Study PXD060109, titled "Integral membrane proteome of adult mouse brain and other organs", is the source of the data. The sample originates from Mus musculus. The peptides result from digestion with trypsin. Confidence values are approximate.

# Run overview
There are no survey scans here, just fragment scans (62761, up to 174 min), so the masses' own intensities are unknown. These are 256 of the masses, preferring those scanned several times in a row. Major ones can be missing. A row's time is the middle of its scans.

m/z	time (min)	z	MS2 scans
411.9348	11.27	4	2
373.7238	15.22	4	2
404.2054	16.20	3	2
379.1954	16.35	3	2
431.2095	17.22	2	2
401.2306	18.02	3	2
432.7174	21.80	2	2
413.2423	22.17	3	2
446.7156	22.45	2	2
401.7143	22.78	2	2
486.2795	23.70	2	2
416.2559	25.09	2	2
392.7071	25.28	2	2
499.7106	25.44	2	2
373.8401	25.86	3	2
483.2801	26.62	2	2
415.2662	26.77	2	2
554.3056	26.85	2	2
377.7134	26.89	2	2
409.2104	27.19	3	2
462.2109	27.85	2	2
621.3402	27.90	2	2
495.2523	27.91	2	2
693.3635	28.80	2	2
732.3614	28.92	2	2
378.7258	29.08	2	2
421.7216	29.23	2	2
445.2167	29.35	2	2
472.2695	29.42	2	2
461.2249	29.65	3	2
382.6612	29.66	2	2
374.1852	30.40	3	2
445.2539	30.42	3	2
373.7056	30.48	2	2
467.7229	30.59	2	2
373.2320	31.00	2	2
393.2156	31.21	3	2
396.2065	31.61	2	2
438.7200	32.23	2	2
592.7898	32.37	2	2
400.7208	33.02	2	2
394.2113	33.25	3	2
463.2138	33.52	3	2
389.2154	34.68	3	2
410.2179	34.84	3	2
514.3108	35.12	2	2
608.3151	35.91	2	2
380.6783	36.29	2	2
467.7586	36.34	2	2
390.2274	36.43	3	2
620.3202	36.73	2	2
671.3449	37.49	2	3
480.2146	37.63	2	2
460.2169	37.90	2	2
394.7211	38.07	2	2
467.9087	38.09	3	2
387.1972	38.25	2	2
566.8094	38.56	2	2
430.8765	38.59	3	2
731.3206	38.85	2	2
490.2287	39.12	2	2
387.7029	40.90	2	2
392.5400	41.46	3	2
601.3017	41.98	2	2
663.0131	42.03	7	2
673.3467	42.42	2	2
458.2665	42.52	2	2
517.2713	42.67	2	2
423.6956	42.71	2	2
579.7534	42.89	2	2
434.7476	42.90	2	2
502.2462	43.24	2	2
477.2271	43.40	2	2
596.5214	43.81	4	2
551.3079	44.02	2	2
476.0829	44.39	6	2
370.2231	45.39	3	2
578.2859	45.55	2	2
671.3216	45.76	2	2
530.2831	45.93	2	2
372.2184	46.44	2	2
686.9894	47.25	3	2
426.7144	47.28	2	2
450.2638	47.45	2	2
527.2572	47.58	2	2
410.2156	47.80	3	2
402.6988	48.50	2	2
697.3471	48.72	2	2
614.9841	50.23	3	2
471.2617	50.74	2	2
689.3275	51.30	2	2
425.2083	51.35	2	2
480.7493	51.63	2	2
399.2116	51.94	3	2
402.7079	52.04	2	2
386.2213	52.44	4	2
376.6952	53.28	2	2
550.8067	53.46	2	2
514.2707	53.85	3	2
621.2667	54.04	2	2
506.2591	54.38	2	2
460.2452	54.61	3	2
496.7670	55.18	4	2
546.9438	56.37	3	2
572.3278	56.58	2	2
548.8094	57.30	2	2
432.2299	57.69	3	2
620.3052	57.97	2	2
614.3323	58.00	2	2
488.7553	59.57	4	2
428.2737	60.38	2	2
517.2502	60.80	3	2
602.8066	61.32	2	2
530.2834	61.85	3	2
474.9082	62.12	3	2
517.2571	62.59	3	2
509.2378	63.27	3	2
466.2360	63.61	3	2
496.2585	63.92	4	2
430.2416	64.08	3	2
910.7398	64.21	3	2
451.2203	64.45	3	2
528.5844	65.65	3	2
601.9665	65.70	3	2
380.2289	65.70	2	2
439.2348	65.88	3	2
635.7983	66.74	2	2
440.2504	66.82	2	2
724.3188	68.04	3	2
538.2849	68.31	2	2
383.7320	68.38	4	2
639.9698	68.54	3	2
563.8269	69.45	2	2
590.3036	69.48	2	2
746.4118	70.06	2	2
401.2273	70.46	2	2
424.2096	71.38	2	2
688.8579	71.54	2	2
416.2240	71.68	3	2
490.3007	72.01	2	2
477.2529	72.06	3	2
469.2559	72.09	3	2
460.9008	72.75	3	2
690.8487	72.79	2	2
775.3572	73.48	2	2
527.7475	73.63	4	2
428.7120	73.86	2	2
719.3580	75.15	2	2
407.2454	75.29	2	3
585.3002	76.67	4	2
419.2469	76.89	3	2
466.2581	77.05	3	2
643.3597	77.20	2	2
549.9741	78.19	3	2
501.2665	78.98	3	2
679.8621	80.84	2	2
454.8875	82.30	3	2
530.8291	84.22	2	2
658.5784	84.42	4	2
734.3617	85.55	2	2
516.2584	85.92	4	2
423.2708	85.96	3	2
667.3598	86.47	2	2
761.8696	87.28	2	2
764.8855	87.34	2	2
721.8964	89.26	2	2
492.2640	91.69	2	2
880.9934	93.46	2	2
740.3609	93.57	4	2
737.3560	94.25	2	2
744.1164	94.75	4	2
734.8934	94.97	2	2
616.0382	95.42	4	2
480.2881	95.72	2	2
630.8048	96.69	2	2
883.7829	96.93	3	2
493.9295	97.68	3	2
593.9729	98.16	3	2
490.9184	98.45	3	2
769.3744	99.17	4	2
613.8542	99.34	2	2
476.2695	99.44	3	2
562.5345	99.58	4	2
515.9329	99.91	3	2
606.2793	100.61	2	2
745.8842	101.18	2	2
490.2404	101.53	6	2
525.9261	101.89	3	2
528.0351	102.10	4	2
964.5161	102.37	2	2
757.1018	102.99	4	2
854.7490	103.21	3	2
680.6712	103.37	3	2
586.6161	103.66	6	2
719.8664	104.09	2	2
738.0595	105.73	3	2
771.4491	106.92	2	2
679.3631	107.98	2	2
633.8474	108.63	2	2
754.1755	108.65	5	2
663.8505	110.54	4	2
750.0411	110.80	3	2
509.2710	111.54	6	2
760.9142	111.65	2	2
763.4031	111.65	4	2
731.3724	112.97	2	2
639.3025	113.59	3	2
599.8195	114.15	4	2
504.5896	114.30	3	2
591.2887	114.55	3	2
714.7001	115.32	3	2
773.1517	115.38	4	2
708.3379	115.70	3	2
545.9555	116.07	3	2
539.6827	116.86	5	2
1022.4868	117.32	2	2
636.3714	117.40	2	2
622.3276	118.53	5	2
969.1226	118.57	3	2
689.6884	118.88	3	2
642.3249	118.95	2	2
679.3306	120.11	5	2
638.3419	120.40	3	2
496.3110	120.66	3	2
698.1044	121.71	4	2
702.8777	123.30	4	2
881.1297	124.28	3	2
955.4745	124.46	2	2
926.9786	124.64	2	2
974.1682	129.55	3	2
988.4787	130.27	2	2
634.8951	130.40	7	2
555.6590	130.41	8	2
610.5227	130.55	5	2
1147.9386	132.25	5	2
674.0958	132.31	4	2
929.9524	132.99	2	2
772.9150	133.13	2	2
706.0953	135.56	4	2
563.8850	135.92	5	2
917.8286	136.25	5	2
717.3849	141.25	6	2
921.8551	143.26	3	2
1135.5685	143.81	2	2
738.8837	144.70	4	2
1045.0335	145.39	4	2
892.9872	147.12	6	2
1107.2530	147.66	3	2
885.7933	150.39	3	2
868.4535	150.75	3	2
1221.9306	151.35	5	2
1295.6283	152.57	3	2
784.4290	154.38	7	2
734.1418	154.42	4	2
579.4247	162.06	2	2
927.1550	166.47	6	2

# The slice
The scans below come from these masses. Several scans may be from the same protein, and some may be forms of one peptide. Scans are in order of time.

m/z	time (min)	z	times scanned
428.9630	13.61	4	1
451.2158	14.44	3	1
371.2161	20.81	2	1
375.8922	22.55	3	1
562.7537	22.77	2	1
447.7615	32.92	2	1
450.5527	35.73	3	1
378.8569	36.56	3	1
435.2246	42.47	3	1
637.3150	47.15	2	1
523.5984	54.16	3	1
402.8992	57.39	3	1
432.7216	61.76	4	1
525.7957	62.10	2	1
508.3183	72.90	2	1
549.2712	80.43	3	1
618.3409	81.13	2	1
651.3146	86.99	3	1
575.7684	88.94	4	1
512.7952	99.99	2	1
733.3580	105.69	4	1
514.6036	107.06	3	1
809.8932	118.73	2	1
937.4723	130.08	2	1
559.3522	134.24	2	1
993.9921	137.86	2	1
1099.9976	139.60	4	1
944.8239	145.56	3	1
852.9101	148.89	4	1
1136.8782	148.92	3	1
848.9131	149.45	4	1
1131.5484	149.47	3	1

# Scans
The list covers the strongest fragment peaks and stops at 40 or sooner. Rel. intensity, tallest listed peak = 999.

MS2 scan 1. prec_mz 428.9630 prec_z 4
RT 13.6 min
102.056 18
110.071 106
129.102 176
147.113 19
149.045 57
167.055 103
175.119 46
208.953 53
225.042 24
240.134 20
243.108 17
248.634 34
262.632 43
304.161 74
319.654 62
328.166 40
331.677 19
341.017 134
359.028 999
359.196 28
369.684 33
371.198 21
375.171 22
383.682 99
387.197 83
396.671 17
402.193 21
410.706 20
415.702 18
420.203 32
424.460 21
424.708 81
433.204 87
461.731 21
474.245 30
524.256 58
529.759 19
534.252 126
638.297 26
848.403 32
Fragment matches: 175.119 -> y1; 304.161 -> y2; 433.204 -> y3; 534.252 -> y4; 331.677 -> y5++; 848.403 -> y7; 424.708 -> y7++; 474.245 -> y8++; 387.197 -> b3; 524.256 -> b4; 262.632 -> b4++; 638.297 -> b5; 319.654 -> b5++; 383.682 -> b6++; 461.731 -> b8++; 415.702 -> y7-H2O++; 529.759 -> y9-NH3++; 375.171 -> b6-NH3++; 424.460 -> prec-H2O++++; 102.056 -> imm(E); 110.071 -> imm(H)
Top hit: RTEHNQVGEKTEER
Conf.: confident
Protein: Isoform Gamma of Lamina-associated polypeptide 2, isoforms beta/delta/epsilon/gamma (Tmpo, Q61029-4)

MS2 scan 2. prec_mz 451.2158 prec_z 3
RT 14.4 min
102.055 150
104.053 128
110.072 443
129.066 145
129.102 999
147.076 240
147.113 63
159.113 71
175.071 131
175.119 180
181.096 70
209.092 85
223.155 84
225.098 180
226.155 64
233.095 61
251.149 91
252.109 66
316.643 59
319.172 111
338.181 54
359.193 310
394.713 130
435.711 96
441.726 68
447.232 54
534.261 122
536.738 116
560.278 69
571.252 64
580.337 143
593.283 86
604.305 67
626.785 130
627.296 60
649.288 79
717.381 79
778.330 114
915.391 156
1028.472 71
Fragment matches: 175.119 -> y1; 319.172 -> y3; 447.232 -> y4; 534.261 -> y5; 649.288 -> y6; 778.330 -> y7; 915.391 -> y8; 1028.472 -> y9; 626.785 -> y11++; 536.738 -> b10-H2O++; 159.113 -> a2; 338.181 -> int SHI; 102.055 -> imm(E); 110.072 -> imm(H)
Top hit: VSHIHEDSQGSR
Conf.: confident
Protein: Rap guanine nucleotide exchange factor 3 (Rapgef3, Q8VCC8)

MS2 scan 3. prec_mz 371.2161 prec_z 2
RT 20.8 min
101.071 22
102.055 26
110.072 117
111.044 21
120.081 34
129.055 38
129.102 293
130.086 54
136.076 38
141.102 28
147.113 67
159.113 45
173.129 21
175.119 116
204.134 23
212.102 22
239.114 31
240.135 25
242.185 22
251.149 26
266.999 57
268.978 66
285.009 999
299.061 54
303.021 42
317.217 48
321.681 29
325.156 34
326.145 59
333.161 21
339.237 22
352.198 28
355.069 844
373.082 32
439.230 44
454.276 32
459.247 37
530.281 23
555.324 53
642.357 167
Fragment matches: 147.113 -> y1; 204.134 -> y2; 317.217 -> y3; 454.276 -> y4; 555.324 -> y5; 642.357 -> y6; 321.681 -> y6++; 129.102 -> y1-H2O; 130.086 -> y1-NH3; 159.113 -> a2; 110.072 -> imm(H)
Top hit: VSTHLGK
Conf.: confident
Protein: Transmembrane protein 65 (Tmem65, Q4VAE3)

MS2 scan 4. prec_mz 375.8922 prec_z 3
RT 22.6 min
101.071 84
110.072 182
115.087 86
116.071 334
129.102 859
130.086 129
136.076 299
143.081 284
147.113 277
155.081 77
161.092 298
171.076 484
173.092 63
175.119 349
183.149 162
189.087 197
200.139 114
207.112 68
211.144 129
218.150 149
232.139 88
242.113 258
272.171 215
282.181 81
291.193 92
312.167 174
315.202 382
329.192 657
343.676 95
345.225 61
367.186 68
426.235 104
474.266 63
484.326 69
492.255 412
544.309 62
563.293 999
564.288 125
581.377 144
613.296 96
Fragment matches: 147.113 -> y1; 218.150 -> y2; 315.202 -> y3; 544.309 -> y5; 200.139 -> b2; 129.102 -> y1-H2O; 130.086 -> y1-NH3; 426.235 -> y4-NH3; 101.071 -> imm(Q)
Top hit: AKPLATTQPAK
Conf.: fairly confident
Protein: Microtubule-associated protein 4 (Map4, P27546)

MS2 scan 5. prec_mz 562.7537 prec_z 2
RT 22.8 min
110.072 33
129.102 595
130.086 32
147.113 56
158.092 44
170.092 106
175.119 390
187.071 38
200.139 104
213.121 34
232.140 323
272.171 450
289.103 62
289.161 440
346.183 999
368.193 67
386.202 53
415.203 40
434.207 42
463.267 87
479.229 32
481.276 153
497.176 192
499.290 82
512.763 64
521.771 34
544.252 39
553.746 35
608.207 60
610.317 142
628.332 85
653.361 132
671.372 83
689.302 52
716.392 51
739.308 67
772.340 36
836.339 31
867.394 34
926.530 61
Fragment matches: 175.119 -> y1; 232.140 -> y2; 289.161 -> y3; 346.183 -> y4; 497.176 -> y5; 739.308 -> y7; 867.394 -> y8; 434.207 -> y8++; 187.071 -> b2; 386.202 -> b4; 499.290 -> b5; 628.332 -> b6; 836.339 -> b8; 158.092 -> y1-NH3; 608.207 -> y6-H2O; 368.193 -> b4-H2O; 481.276 -> b5-H2O; 610.317 -> b6-H2O; 553.746 -> prec-H2O++; 200.139 -> int AK
Top hit: EGAKLEC(triox)GGGR
Conf.: fairly confident
Protein: Aldehyde dehydrogenase 1A1 (Aldh1a1, P24549) (or a close relative)

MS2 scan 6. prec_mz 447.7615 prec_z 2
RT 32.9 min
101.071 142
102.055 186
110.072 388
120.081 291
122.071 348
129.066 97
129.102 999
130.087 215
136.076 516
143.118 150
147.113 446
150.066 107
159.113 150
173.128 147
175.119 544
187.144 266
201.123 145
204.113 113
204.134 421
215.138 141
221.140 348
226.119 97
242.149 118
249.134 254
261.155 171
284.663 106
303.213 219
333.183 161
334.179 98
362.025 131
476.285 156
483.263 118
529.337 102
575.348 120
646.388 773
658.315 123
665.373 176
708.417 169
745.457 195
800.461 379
Fragment matches: nothing assigned
Top hit: unassigned

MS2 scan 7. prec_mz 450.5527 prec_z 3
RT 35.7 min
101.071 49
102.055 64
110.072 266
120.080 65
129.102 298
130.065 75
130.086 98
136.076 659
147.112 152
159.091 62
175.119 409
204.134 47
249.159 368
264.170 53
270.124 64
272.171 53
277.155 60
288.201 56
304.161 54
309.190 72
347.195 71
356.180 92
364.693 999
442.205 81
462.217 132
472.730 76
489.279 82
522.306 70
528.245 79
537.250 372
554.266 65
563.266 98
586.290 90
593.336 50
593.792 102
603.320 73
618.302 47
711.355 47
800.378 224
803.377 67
Fragment matches: 175.119 -> y1; 364.693 -> y6++; 472.730 -> y8++; 537.250 -> y9++; 593.792 -> y10++; 277.155 -> b2; 711.355 -> y6-NH3; 356.180 -> y6-NH3++; 528.245 -> y9-H2O++; 249.159 -> a2; 554.266 -> int PANRD; 102.055 -> imm(E); 136.076 -> imm(Y)
Top hit: YIETDPANRDR
Conf.: confident
Protein: Gelsolin (Gsn, P13020)

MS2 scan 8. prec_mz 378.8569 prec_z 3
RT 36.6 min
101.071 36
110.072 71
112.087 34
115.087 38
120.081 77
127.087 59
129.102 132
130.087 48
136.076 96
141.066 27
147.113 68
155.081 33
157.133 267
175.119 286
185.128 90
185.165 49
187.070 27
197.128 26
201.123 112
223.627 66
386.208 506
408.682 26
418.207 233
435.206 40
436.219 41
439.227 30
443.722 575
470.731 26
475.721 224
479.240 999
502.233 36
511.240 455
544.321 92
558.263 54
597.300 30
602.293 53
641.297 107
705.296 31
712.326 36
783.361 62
Fragment matches: 175.119 -> y1; 223.627 -> y3++; 418.207 -> y6++; 475.721 -> y7++; 511.240 -> y8++; 185.128 -> b2; 558.263 -> y4-NH3; 705.296 -> y5-NH3; 386.208 -> y6-CH4SO++; 443.722 -> y7-CH4SO++; 479.240 -> y8-CH4SO++; 502.233 -> y8-H2O++; 157.133 -> a2; 112.087 -> imm(R-NH3)
Top hit: LADLM(ox)ERDR
Conf.: confident
Protein: Aldehyde dehydrogenase 1A1 (Aldh1a1, P24549) (or a close relative)

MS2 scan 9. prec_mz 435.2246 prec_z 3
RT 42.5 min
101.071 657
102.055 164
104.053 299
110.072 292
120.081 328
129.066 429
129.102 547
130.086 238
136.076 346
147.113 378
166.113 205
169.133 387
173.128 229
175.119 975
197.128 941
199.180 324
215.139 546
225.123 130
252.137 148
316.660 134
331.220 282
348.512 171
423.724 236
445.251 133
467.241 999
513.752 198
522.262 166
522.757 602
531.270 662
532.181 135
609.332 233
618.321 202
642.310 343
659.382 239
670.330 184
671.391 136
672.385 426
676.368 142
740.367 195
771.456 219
Fragment matches: 175.119 -> y1; 331.220 -> y2; 166.113 -> y2++; 252.137 -> y4++; 316.660 -> y5++; 423.724 -> y7++; 467.241 -> y8++; 531.270 -> y9++; 522.262 -> y9-H2O++; 522.757 -> y9-NH3++; 225.123 -> b2-H2O; 102.055 -> a1; 215.139 -> a2; 101.071 -> imm(Q)
Top hit: EIQSTLEGDRR
Conf.: confident
Protein: LLGL scribble cell polarity complex component 2 (Llgl2, Q3TJ91)

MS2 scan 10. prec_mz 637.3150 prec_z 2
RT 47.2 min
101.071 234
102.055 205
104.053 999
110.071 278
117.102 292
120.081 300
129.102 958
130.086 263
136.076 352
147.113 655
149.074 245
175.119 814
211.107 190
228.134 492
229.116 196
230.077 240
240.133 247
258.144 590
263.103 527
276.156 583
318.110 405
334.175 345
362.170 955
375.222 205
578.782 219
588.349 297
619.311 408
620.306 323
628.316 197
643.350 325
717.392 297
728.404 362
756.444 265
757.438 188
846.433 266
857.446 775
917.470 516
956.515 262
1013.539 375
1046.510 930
Fragment matches: nothing assigned
Top hit: unknown

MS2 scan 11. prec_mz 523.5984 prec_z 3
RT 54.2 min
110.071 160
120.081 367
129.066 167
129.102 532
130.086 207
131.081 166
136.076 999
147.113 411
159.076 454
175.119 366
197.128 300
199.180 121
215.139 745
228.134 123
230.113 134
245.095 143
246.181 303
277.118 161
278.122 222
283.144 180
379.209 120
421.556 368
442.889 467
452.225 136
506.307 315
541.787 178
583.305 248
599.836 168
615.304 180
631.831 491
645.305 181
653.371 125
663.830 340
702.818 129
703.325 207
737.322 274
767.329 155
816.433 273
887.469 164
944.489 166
Fragment matches: 147.113 -> y1; 541.787 -> y9++; 615.304 -> y10++; 663.830 -> y11++; 442.889 -> y11+++; 129.102 -> y1-H2O; 130.086 -> y1-NH3; 583.305 -> y10-CH4SO++; 631.831 -> y11-CH4SO++; 703.325 -> b12-NH3++; 215.139 -> a2; 136.076 -> imm(Y)
Top hit: EIPM(ox)TVYRPAM(ox)TK
Conf.: fairly confident
Protein: Isoform 2 of Periostin (Postn, Q62009-2) (or a close relative)

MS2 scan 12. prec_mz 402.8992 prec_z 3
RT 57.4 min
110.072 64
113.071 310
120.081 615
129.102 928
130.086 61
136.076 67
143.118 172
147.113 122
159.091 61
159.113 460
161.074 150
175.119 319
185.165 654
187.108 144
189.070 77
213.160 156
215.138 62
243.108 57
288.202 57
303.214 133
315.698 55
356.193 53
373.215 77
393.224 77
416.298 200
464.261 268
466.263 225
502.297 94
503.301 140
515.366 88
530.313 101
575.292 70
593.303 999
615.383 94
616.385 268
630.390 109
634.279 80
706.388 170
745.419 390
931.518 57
Fragment matches: 175.119 -> y1; 303.214 -> y2; 416.298 -> y3; 515.366 -> y4; 630.390 -> y5; 315.698 -> y5++; 745.419 -> y6; 373.215 -> y6++; 931.518 -> y8; 466.263 -> y8++; 530.313 -> y9++; 120.081 -> imm(F)
Top hit: FKSVDDVIKR
Conf.: confident
Protein: Aldehyde dehydrogenase 1A1 (Aldh1a1, P24549)

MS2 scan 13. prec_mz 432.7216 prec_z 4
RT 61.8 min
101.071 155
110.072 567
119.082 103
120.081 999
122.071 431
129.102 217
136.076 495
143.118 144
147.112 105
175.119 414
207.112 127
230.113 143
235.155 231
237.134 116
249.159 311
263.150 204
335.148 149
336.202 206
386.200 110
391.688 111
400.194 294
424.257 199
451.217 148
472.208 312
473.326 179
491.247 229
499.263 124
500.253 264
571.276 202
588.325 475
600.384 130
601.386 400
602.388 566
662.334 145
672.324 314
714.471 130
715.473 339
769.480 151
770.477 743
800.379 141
Fragment matches: 175.119 -> y1; 335.148 -> y2; 472.208 -> y3; 571.276 -> y4; 672.324 -> y5; 800.379 -> y6; 451.217 -> y7++; 336.202 -> b3; 391.688 -> y6-H2O++; 101.071 -> imm(Q); 110.072 -> imm(H); 120.081 -> imm(F)
Top hit: VVHLGSSFTQTVHC(cam)R
Conf.: confident
Protein: Phosphatidylinositol 4-kinase type 2-beta (Pi4k2b, Q8CBQ5)

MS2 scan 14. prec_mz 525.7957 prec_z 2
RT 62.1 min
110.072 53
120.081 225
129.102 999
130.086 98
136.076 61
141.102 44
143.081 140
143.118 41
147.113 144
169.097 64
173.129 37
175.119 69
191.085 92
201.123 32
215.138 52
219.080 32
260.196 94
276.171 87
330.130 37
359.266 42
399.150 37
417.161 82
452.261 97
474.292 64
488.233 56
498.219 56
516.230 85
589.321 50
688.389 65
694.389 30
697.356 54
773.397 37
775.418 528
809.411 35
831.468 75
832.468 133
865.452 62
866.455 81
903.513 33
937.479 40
Relative to scan 12, the neutral mass is about 156.10 Da lighter. Shifted by that mass: that scan's y2 to 147.113 (y1 here), y3 to 260.196 (y2 here), y4 to 359.266 (y3 here), y5 to 474.292 (y4 here), y6 to 589.321 (y5 here).
Fragment matches: 147.113 -> y1; 260.196 -> y2; 359.266 -> y3; 474.292 -> y4; 589.321 -> y5; 688.389 -> y6; 775.418 -> y7; 903.513 -> y8; 452.261 -> y8++; 276.171 -> b2; 129.102 -> y1-H2O; 130.086 -> y1-NH3; 330.130 -> int VDD; 417.161 -> int SVDD; 120.081 -> imm(F)
Top hit: FKSVDDVIK
Conf.: confident
Protein: Aldehyde dehydrogenase 1A1 (Aldh1a1, P24549)

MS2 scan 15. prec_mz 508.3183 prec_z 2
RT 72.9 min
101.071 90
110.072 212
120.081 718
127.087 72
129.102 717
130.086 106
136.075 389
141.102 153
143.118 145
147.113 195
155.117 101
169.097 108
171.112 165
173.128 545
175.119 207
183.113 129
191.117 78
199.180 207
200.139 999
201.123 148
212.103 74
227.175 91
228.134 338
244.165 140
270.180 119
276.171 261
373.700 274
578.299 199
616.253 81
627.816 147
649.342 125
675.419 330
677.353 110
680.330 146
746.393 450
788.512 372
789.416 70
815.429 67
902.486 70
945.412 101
Fragment matches: 147.113 -> y1; 244.165 -> y2; 675.419 -> y6; 788.512 -> y7; 228.134 -> b2; 129.102 -> y1-H2O; 130.086 -> y1-NH3; 200.139 -> a2; 270.180 -> int IGV; 120.081 -> imm(F)
Top hit: NIIGVFKPK
Conf.: confident
Protein: Phosphatidylinositol 4-kinase type 2-beta (Pi4k2b, Q8CBQ5)

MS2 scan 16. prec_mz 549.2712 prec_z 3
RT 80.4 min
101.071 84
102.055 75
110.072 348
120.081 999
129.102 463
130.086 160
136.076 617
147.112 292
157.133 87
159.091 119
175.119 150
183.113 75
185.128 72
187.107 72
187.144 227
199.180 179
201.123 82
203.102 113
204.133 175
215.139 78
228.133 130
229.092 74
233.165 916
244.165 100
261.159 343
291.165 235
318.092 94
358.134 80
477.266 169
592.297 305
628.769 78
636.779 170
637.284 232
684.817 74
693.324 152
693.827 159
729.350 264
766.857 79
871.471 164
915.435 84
Fragment matches: 147.112 -> y1; 204.133 -> y2; 291.165 -> y3; 477.266 -> y5; 592.297 -> y6; 729.350 -> y7; 915.435 -> y8; 636.779 -> y11++; 693.324 -> y12++; 766.857 -> y13++; 261.159 -> b2; 129.102 -> y1-H2O; 130.086 -> y1-NH3; 187.107 -> y2-NH3; 684.817 -> y12-NH3++; 233.165 -> a2; 228.133 -> int IN; 229.092 -> int NN; 358.134 -> int NNE; 102.055 -> imm(E); 110.072 -> imm(H); 120.081 -> imm(F); 159.091 -> imm(W); 637.284 -> y11++ isotope; 693.827 -> y12++ isotope
Top hit: IFINNEWHN(deam)SVSGK
Conf.: confident
Protein: Aldehyde dehydrogenase 1A1 (Aldh1a1, P24549)

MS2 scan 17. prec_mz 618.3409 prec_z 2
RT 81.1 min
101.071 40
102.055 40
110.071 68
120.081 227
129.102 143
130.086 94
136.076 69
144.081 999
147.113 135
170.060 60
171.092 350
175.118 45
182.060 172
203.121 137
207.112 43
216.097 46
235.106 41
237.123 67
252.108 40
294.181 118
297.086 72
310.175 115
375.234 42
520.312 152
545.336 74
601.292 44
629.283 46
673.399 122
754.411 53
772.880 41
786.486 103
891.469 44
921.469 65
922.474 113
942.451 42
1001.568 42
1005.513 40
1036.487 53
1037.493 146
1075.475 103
Fragment matches: 175.118 -> y1; 375.234 -> y3; 545.336 -> y5; 673.399 -> y6; 786.486 -> y7; 1001.568 -> y9; 235.106 -> b2; 207.112 -> a2; 101.071 -> imm(Q); 120.081 -> imm(F)
Top hit: FSSQLQAVSLR
Conf.: confident
Protein: Thromboxane A2 receptor (Tbxa2r, P30987)

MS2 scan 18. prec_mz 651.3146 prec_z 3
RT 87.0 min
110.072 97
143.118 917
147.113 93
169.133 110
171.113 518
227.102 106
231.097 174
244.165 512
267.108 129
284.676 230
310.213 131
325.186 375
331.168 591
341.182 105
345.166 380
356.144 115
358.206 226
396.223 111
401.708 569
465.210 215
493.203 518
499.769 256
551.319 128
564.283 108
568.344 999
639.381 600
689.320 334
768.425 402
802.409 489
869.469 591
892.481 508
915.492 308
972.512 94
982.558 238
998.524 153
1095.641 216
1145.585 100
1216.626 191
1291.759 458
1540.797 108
Fragment matches: nothing assigned
Top hit: no confident match
A peptide near this m/z would explain some peaks: VAPEEHPVLLTEAPLNPK (3+, m/z 652.03): 147.113 -> y1; 171.113 -> b2; 244.165 -> y2; 358.206 -> y3; 568.344 -> y5; 639.381 -> y6; 768.425 -> y7; 869.469 -> y8; 972.512 -> b9; 982.558 -> y9; 1095.641 -> y10; 1291.759 -> y12

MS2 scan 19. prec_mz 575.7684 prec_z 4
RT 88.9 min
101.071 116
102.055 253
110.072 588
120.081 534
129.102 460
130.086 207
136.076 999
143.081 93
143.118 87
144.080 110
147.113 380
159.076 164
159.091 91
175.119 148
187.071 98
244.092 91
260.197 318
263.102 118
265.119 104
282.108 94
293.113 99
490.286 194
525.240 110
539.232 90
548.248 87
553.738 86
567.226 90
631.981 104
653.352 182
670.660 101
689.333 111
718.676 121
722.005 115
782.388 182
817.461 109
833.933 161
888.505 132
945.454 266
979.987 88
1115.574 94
Fragment matches: 147.113 -> y1; 260.197 -> y2; 490.286 -> y4; 653.352 -> y5; 782.388 -> y6; 945.454 -> y7; 1115.574 -> y9; 631.981 -> y16+++; 689.333 -> y18+++; 129.102 -> y1-H2O; 130.086 -> y1-NH3; 159.076 -> int GE-CO; 187.071 -> int GE; 265.119 -> int YT; 293.113 -> int YE; 102.055 -> imm(E); 110.072 -> imm(H); 136.076 -> imm(Y)
Top hit: M(ox)SGN(deam)GRELGEHGLYEYTELK
Conf.: leaning
Other candidates: MSGN(deam)GRELGEH(ox)GLYEYTELK (doubtful)
Same sequence; the site is what is uncertain.
Protein: Aldehyde dehydrogenase 1A1 (Aldh1a1, P24549) (or a close relative), if the peptide is right

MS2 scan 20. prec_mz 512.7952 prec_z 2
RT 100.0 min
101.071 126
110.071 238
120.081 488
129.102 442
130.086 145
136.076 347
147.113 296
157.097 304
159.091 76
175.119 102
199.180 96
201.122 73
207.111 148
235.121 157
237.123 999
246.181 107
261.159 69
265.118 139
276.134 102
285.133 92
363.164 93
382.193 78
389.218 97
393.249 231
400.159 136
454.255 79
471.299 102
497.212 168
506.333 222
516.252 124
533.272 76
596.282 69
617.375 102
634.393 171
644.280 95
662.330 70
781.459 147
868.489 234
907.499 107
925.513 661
Fragment matches: 147.113 -> y1; 246.181 -> y2; 393.249 -> y3; 506.333 -> y4; 634.393 -> y5; 781.459 -> y6; 868.489 -> y7; 925.513 -> y8; 157.097 -> b2; 130.086 -> y1-NH3; 907.499 -> y8-H2O; 454.255 -> y8-H2O++; 129.102 -> a2; 261.159 -> int LF; 276.134 -> int FQ; 363.164 -> int SFQ; 389.218 -> int FQL; 101.071 -> imm(Q); 120.081 -> imm(F)
Top hit: VGSFQLFVK
Conf.: confident
Protein: Phosphatidylinositol 4-kinase type 2-beta (Pi4k2b, Q8CBQ5)

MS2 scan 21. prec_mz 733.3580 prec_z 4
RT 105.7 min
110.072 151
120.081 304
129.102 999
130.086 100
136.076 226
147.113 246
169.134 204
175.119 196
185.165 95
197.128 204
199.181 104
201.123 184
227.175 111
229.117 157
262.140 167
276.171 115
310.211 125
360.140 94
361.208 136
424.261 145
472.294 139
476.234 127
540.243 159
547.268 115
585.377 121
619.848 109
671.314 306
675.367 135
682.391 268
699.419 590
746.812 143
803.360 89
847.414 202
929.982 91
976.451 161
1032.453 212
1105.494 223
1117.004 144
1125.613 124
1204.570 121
Fragment matches: 147.113 -> y1; 262.140 -> y2; 361.208 -> y3; 476.234 -> y4; 547.268 -> y5; 675.367 -> y6; 847.414 -> y8; 976.451 -> y9; 1105.494 -> y10; 1204.570 -> y11; 671.314 -> y12++; 746.812 -> y13++; 803.360 -> y14++; 1032.453 -> y18++; 276.171 -> b2; 472.294 -> b4; 585.377 -> b5; 699.419 -> b6; 129.102 -> y1-H2O; 130.086 -> y1-NH3; 682.391 -> b6-NH3; 169.134 -> int PV-CO; 197.128 -> int PV; 201.123 -> int EV-CO; 229.117 -> int EV; 310.211 -> int PVL; 360.140 -> int TEE; 110.072 -> imm(H); 120.081 -> imm(F)
Top hit: KFPVLNPATEEVIC(triox)HVEEGDKADVDK
Conf.: fairly confident
Protein: Aldehyde dehydrogenase 1A1 (Aldh1a1, P24549) (or a close relative)

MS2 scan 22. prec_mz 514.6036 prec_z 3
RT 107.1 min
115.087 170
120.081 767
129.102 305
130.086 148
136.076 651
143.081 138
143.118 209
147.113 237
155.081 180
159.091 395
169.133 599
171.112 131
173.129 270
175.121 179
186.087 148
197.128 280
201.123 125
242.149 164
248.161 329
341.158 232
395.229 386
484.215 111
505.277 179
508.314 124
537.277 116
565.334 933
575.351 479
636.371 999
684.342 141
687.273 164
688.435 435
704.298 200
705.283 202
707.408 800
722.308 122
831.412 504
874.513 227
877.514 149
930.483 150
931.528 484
Fragment matches: 147.113 -> y1; 248.161 -> y2; 395.229 -> y3; 508.314 -> y4; 565.334 -> y5; 636.371 -> y6; 707.408 -> y7; 877.514 -> y9; 186.087 -> b2; 722.308 -> b7; 129.102 -> y1-H2O; 130.086 -> y1-NH3; 484.215 -> b5-H2O; 704.298 -> b7-H2O; 705.283 -> b7-NH3; 115.087 -> int AA-CO; 143.081 -> int AA; 143.118 -> int GL-CO; 171.112 -> int GL; 242.149 -> int GLA; 120.081 -> imm(F); 136.076 -> imm(Y)
Top hit: ANNTTYGLAAGLFTK
Conf.: confident
Protein: Aldehyde dehydrogenase 1A1 (Aldh1a1, P24549)

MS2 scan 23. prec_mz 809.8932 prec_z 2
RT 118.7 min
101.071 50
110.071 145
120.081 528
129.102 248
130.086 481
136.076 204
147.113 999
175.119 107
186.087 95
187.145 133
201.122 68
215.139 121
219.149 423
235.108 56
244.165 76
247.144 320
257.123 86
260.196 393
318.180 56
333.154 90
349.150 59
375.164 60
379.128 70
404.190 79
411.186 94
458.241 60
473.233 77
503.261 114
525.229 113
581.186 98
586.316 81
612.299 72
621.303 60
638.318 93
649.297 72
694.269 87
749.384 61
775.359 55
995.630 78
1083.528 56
Fragment matches: 147.113 -> y1; 260.196 -> y2; 411.186 -> y3; 525.229 -> y5; 638.318 -> y6; 247.144 -> b2; 318.180 -> b3; 503.261 -> b5; 129.102 -> y1-H2O; 130.086 -> y1-NH3; 649.297 -> b6-NH3; 219.149 -> a2; 186.087 -> int AN; 201.122 -> int LS; 235.108 -> int AY; 257.123 -> int ANA; 333.154 -> int FAN; 349.150 -> int NAY; 379.128 -> int LGGC(triox); 404.190 -> int FANA; 120.081 -> imm(F); 136.076 -> imm(Y)
Top hit: VFANAYLSDLGGC(triox)IK
Conf.: fairly confident
Protein: Aldehyde dehydrogenase 1A1 (Aldh1a1, P24549)

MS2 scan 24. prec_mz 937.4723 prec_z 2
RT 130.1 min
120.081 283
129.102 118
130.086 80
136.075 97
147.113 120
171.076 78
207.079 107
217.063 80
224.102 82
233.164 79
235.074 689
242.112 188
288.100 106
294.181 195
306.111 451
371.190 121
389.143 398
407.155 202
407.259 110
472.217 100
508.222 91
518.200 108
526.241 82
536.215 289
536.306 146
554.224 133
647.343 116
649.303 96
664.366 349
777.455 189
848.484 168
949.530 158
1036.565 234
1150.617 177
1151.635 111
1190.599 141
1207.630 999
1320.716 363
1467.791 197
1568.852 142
Fragment matches: 147.113 -> y1; 294.181 -> y2; 407.259 -> y3; 536.306 -> y4; 664.366 -> y5; 777.455 -> y6; 848.484 -> y7; 949.530 -> y8; 1036.565 -> y9; 1150.617 -> y10; 1207.630 -> y11; 1320.716 -> y12; 1467.791 -> y13; 1568.852 -> y14; 235.074 -> b2; 306.111 -> b3; 407.155 -> b4; 554.224 -> b5; 129.102 -> y1-H2O; 130.086 -> y1-NH3; 647.343 -> y5-NH3; 1190.599 -> y11-NH3; 171.076 -> b2-CH4SO; 217.063 -> b2-H2O; 242.112 -> b3-CH4SO; 288.100 -> b3-H2O; 389.143 -> b4-H2O; 536.215 -> b5-H2O; 649.303 -> b6-H2O; 207.079 -> a2; 371.190 -> int IQE; 120.081 -> imm(F)
Top hit: M(ox)SATFIGNSTAIQELFK
Conf.: confident
Protein: Tubulin beta-4B chain (Tubb4b, P68372) (or a close relative)

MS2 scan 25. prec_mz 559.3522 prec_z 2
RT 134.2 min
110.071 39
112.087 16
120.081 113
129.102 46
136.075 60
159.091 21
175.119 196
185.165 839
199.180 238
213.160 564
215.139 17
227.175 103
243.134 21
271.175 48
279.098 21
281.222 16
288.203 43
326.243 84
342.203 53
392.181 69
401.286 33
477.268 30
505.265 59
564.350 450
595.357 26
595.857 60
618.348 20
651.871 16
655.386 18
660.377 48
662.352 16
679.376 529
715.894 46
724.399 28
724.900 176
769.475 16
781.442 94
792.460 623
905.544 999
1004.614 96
Fragment matches: 175.119 -> y1; 288.203 -> y2; 401.286 -> y3; 564.350 -> y4; 679.376 -> y5; 792.460 -> y6; 905.544 -> y7; 1004.614 -> y8; 213.160 -> b2; 326.243 -> b3; 271.175 -> y2-NH3; 662.352 -> y5-NH3; 185.165 -> a2; 199.180 -> int IL-CO; 227.175 -> int IL; 279.098 -> int DY; 342.203 -> int ILD; 392.181 -> int LDY; 505.265 -> int ILDY; 112.087 -> imm(R-NH3); 136.075 -> imm(Y)
Top hit: LVILDYIIR
Conf.: confident
Protein: Phosphatidylinositol 4-kinase type 2-beta (Pi4k2b, Q8CBQ5)

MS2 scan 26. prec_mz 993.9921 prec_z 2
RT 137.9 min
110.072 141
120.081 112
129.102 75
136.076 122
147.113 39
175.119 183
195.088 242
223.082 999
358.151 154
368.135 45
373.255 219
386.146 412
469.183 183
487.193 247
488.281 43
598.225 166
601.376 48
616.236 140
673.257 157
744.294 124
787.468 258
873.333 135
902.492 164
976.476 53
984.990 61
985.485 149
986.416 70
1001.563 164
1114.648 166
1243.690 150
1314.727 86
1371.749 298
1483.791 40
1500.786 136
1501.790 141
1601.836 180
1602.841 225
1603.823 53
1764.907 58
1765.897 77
Fragment matches: 175.119 -> y1; 373.255 -> y3; 488.281 -> y4; 787.468 -> y7; 902.492 -> y8; 1001.563 -> y9; 1114.648 -> y10; 1243.690 -> y11; 1314.727 -> y12; 1371.749 -> y13; 1500.786 -> y14; 1601.836 -> y15; 1764.907 -> y16; 223.082 -> b2; 386.146 -> b3; 487.193 -> b4; 616.236 -> b5; 673.257 -> b6; 744.294 -> b7; 873.333 -> b8; 986.416 -> b9; 368.135 -> b3-H2O; 469.183 -> b4-H2O; 598.225 -> b5-H2O; 195.088 -> a2; 358.151 -> a3; 984.990 -> prec-H2O++; 985.485 -> prec-NH3++; 110.072 -> imm(H); 136.076 -> imm(Y); 1501.790 -> y14 isotope; 1602.841 -> y15 isotope; 1765.897 -> y16 isotope
Top hit: (fo)-GHYTEGAELVDSVLDVVR
Conf.: fairly confident
Protein: Tubulin beta-4B chain (Tubb4b, P68372) (or a close relative)

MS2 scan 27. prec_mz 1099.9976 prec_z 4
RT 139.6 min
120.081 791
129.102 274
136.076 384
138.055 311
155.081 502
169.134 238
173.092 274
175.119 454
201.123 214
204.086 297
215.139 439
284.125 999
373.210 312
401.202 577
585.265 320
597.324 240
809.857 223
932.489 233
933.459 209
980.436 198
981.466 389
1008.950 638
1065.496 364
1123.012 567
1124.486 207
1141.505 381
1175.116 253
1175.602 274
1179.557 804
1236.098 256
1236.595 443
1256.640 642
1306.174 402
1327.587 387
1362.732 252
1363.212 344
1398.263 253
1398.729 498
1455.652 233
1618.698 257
Fragment matches: 175.119 -> y1; 981.466 -> y9; 1141.505 -> y10; 1327.587 -> y11; 1455.652 -> y12; 1618.698 -> y13; 809.857 -> y13++; 980.436 -> y16++; 1008.950 -> y17++; 1065.496 -> y18++; 1123.012 -> y19++; 1179.557 -> y20++; 1236.098 -> y21++; 173.092 -> b2; 401.202 -> b4; 597.324 -> b6; 1124.486 -> y10-NH3; 155.081 -> b2-H2O; 284.125 -> b3-H2O; 373.210 -> a4; 585.265 -> int PVSWD; 120.081 -> imm(F); 136.076 -> imm(Y); 1236.595 -> y21++ isotope
Top hit: ATEVPVSWDSFNNGDC(cam)FILDLGNNIYQWC(cam)GSGSNKFER
Conf.: fairly confident
Protein: Gelsolin (Gsn, P13020)

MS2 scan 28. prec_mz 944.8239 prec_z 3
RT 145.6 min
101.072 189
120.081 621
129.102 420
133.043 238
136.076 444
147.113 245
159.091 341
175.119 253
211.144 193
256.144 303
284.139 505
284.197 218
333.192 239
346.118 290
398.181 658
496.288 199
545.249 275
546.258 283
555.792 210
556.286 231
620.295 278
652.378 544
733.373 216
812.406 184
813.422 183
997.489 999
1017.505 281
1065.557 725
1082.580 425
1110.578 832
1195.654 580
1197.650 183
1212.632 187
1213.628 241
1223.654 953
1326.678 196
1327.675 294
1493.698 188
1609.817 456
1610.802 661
Fragment matches: 147.113 -> y1; 333.192 -> y2; 1065.557 -> y8; 1212.632 -> y9; 1326.678 -> y10; 1609.817 -> y12; 496.288 -> b4; 652.378 -> b6; 812.406 -> b7; 997.489 -> b9; 1110.578 -> b10; 555.792 -> b10++; 1223.654 -> b11; 129.102 -> y1-H2O; 1082.580 -> a10; 1195.654 -> a11; 211.144 -> int PI; 256.144 -> int PW-CO; 284.139 -> int PW; 346.118 -> int C(cam)GQ; 398.181 -> int PWN; 545.249 -> int PWNF; 620.295 -> int PMLMF; 733.373 -> int PMLMFI; 101.072 -> imm(Q); 120.081 -> imm(F); 133.043 -> imm(C(cam)); 159.091 -> imm(W); 1213.628 -> y9 isotope; 1327.675 -> y10 isotope
Top hit: REPIGVC(cam)GQIIPWNFPMLMFIWK
Conf.: confident
Protein: Aldehyde dehydrogenase 1A1 (Aldh1a1, P24549)

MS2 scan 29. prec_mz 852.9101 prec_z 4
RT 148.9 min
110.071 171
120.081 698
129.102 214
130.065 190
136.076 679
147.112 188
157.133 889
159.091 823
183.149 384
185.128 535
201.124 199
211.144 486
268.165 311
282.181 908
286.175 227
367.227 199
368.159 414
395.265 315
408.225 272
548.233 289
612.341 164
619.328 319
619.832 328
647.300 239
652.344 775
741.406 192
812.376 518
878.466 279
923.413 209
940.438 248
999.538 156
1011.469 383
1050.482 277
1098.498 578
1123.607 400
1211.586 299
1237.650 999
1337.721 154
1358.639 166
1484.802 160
Fragment matches: 147.112 -> y1; 408.225 -> y4; 652.344 -> y6; 812.376 -> y7; 940.438 -> y8; 1011.469 -> y9; 1098.498 -> y10; 1211.586 -> y11; 185.128 -> b2; 286.175 -> b3; 999.538 -> b11; 129.102 -> y1-H2O; 923.413 -> y8-NH3; 268.165 -> b3-H2O; 612.341 -> b7-H2O; 157.133 -> a2; 201.124 -> int TV; 120.081 -> imm(F); 136.076 -> imm(Y); 159.091 -> imm(W)
Top hit: AITVSSALQAGVVWVNC(cam)YMM(ox)LSAQC(cam)PFGGFK
Conf.: tentative
Other candidates: AITVSSALQAGVVWVNC(cam)YM(ox)MLSAQC(cam)PFGGFK (doubtful)
Same sequence; the site is what is uncertain.
Protein: Aldehyde dehydrogenase 1A1 (Aldh1a1, P24549)
Further peaks fit a co-eluting peptide: ETTYAVWAAGIPLALFGYFVPYVHLMNHVK (4+, m/z 852.70): 741.406 -> y6; 878.466 -> y7; 1050.482 -> b10; 1237.650 -> y10

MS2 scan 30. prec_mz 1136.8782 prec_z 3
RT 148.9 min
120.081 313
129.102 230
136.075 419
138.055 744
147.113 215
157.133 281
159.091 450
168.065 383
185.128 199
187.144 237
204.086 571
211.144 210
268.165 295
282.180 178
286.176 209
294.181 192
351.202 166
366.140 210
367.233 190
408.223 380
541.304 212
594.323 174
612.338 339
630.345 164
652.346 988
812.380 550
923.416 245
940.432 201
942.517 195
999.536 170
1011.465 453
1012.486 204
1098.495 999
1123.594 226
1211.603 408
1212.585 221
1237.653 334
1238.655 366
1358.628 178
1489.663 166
Fragment matches: 147.113 -> y1; 294.181 -> y2; 351.202 -> y3; 408.223 -> y4; 652.346 -> y6; 812.380 -> y7; 940.432 -> y8; 1011.465 -> y9; 1098.495 -> y10; 1358.628 -> y12; 1489.663 -> y13; 185.128 -> b2; 286.176 -> b3; 630.345 -> b7; 942.517 -> b10; 999.536 -> b11; 129.102 -> y1-H2O; 923.416 -> y8-NH3; 268.165 -> b3-H2O; 367.233 -> b4-H2O; 541.304 -> b6-H2O; 612.338 -> b7-H2O; 157.133 -> a2; 120.081 -> imm(F); 136.075 -> imm(Y); 159.091 -> imm(W)
Top hit: AITVSSALQAGVVWVNC(cam)YMM(ox)LSAQC(cam)PFGGFK
Conf.: fairly confident
Other candidates: AITVSSALQAGVVWVNC(cam)YM(ox)MLSAQC(cam)PFGGFK (doubtful)
Same sequence; the site is what is uncertain.
Protein: Aldehyde dehydrogenase 1A1 (Aldh1a1, P24549)

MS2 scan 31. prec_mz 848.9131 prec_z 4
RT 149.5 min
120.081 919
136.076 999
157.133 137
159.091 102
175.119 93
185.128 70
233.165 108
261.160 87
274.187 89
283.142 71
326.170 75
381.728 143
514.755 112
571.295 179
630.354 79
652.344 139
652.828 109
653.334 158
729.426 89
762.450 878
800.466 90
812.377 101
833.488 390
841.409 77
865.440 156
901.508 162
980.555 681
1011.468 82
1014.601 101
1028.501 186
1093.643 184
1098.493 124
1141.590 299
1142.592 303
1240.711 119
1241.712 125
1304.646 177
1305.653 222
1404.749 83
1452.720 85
Against scan 30, this peptide measures about 15.99 Da lighter. The peaks in common include scan 30's b2, b7, y6, y7, y9 and y10.
Fragment matches: 652.344 -> y6; 812.377 -> y7; 1011.468 -> y9; 1098.493 -> y10; 185.128 -> b2; 630.354 -> b7; 157.133 -> a2; 120.081 -> imm(F); 136.076 -> imm(Y); 159.091 -> imm(W)
Top hit: AITVSSALQAGVVWVNC(cam)YMMLSAQC(cam)PFGGFK
Conf.: tentative
Protein: Aldehyde dehydrogenase 1A1 (Aldh1a1, P24549), if the peptide is right
Further peaks fit a co-eluting peptide: DPLPTVNQYLYFLFAPTLIYR (3+, m/z 848.79): 175.119 -> y1; 326.170 -> b3; 762.450 -> y6; 833.488 -> y7; 865.440 -> b8; 980.555 -> y8; 1028.501 -> b9; 1093.643 -> y9; 1141.590 -> b10; 1240.711 -> y10; 1304.646 -> b11

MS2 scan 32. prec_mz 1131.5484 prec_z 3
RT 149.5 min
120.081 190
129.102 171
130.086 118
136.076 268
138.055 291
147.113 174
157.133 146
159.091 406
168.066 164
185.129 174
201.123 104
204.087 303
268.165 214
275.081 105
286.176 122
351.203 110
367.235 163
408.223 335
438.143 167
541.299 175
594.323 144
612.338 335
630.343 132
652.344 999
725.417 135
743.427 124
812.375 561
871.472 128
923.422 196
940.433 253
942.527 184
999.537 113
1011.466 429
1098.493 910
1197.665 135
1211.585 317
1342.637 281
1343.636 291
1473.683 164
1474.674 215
Relative to scan 30, the neutral mass is about 15.99 Da lighter. Recurring here: that scan's y1, y3, y4, y6, y7, y8, y9 and y10. Moved by the same mass: that scan's y12 to 1342.637, y13 to 1473.683.
Fragment matches: 147.113 -> y1; 351.203 -> y3; 408.223 -> y4; 652.344 -> y6; 812.375 -> y7; 940.433 -> y8; 1011.466 -> y9; 1098.493 -> y10; 1211.585 -> y11; 1342.637 -> y12; 1473.683 -> y13; 185.129 -> b2; 286.176 -> b3; 630.343 -> b7; 743.427 -> b8; 871.472 -> b9; 942.527 -> b10; 999.537 -> b11; 1197.665 -> b13; 129.102 -> y1-H2O; 130.086 -> y1-NH3; 923.422 -> y8-NH3; 268.165 -> b3-H2O; 367.235 -> b4-H2O; 541.299 -> b6-H2O; 612.338 -> b7-H2O; 725.417 -> b8-H2O; 157.133 -> a2; 201.123 -> int TV; 275.081 -> int NC(cam); 438.143 -> int NC(cam)Y; 120.081 -> imm(F); 136.076 -> imm(Y); 159.091 -> imm(W); 1343.636 -> y12 isotope; 1474.674 -> y13 isotope
Top hit: AITVSSALQAGVVWVNC(cam)YMMLSAQC(cam)PFGGFK
Conf.: confident
Protein: Aldehyde dehydrogenase 1A1 (Aldh1a1, P24549)

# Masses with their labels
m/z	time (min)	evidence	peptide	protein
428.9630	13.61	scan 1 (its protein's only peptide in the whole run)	RTEHNQVGEKTEER	Tmpo (rests on one peptide)
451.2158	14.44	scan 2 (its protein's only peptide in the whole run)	VSHIHEDSQGSR	Rapgef3 (rests on one peptide)
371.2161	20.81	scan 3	VSTHLGK	Tmem65
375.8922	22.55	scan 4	AKPLATTQPAK	Map4
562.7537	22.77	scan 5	EGAKLEC(triox)GGGR	Aldh1a1 (or a close relative)
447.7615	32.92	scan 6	unassigned	-
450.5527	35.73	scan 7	YIETDPANRDR	Gsn
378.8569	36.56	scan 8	LADLM(ox)ERDR	Aldh1a1 (or a close relative)
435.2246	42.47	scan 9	EIQSTLEGDRR	Llgl2
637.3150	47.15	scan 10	unassigned	-
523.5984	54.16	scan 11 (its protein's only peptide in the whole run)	EIPM(ox)TVYRPAM(ox)TK	Postn (or a close relative) (rests on one peptide)
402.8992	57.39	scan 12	FKSVDDVIKR	Aldh1a1
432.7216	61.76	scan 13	VVHLGSSFTQTVHC(cam)R	Pi4k2b
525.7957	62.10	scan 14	FKSVDDVIK	Aldh1a1
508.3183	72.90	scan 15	NIIGVFKPK	Pi4k2b
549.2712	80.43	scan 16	IFINNEWHN(deam)SVSGK	Aldh1a1
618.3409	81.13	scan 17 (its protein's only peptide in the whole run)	FSSQLQAVSLR	Tbxa2r (rests on one peptide)
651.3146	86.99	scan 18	unassigned	-
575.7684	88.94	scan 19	M(ox)SGN(deam)GRELGEHGLYEYTELK (uncertain)	Aldh1a1 (or a close relative), if the peptide is right
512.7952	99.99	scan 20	VGSFQLFVK	Pi4k2b
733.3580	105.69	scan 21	KFPVLNPATEEVIC(triox)HVEEGDKADVDK	Aldh1a1 (or a close relative)
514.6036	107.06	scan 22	ANNTTYGLAAGLFTK	Aldh1a1
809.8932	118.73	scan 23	VFANAYLSDLGGC(triox)IK	Aldh1a1
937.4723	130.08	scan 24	M(ox)SATFIGNSTAIQELFK	Tubb4b (or a close relative)
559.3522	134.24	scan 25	LVILDYIIR	Pi4k2b
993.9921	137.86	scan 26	(fo)-GHYTEGAELVDSVLDVVR	Tubb4b (or a close relative)
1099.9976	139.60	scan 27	ATEVPVSWDSFNNGDC(cam)FILDLGNNIYQWC(cam)GSGSNKFER	Gsn
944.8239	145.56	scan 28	REPIGVC(cam)GQIIPWNFPMLMFIWK	Aldh1a1
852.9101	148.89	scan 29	AITVSSALQAGVVWVNC(cam)YMM(ox)LSAQC(cam)PFGGFK (site uncertain)	Aldh1a1
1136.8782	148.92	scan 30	AITVSSALQAGVVWVNC(cam)YMM(ox)LSAQC(cam)PFGGFK (site uncertain)	Aldh1a1
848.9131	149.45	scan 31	AITVSSALQAGVVWVNC(cam)YMMLSAQC(cam)PFGGFK (uncertain)	Aldh1a1, if the peptide is right
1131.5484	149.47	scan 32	AITVSSALQAGVVWVNC(cam)YMMLSAQC(cam)PFGGFK	Aldh1a1

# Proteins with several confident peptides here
- Scans 5, 8, 12, 14, 16, 21, 22, 23, 28, 29, 30 and 32: 10 peptides of Aldehyde dehydrogenase 1A1 (Aldh1a1, P24549). These scans cover residues 23-62, 92-100, 114-128, 157-179, 364-374, 411-435 and 440-470 of its 501 residues. 3 of the peptides could also come from a close relative. Scans 19 and 31 may belong here too.
- Scans 7 and 27: 2 peptides of Gelsolin (Gsn, P13020). These scans cover residues 198-235 and 728-738 of its 780 residues.
- Scans 13, 15, 20 and 25: 4 peptides of Phosphatidylinositol 4-kinase type 2-beta (Pi4k2b, Q8CBQ5). These scans cover residues 130-138, 241-249, 281-289 and 448-462 of its 469 residues.
- Scans 24 and 26: 2 peptides of Tubulin beta-4B chain (Tubb4b, P68372). These scans cover residues 104-121 and 363-379 of its 445 residues. Each could also come from a close relative.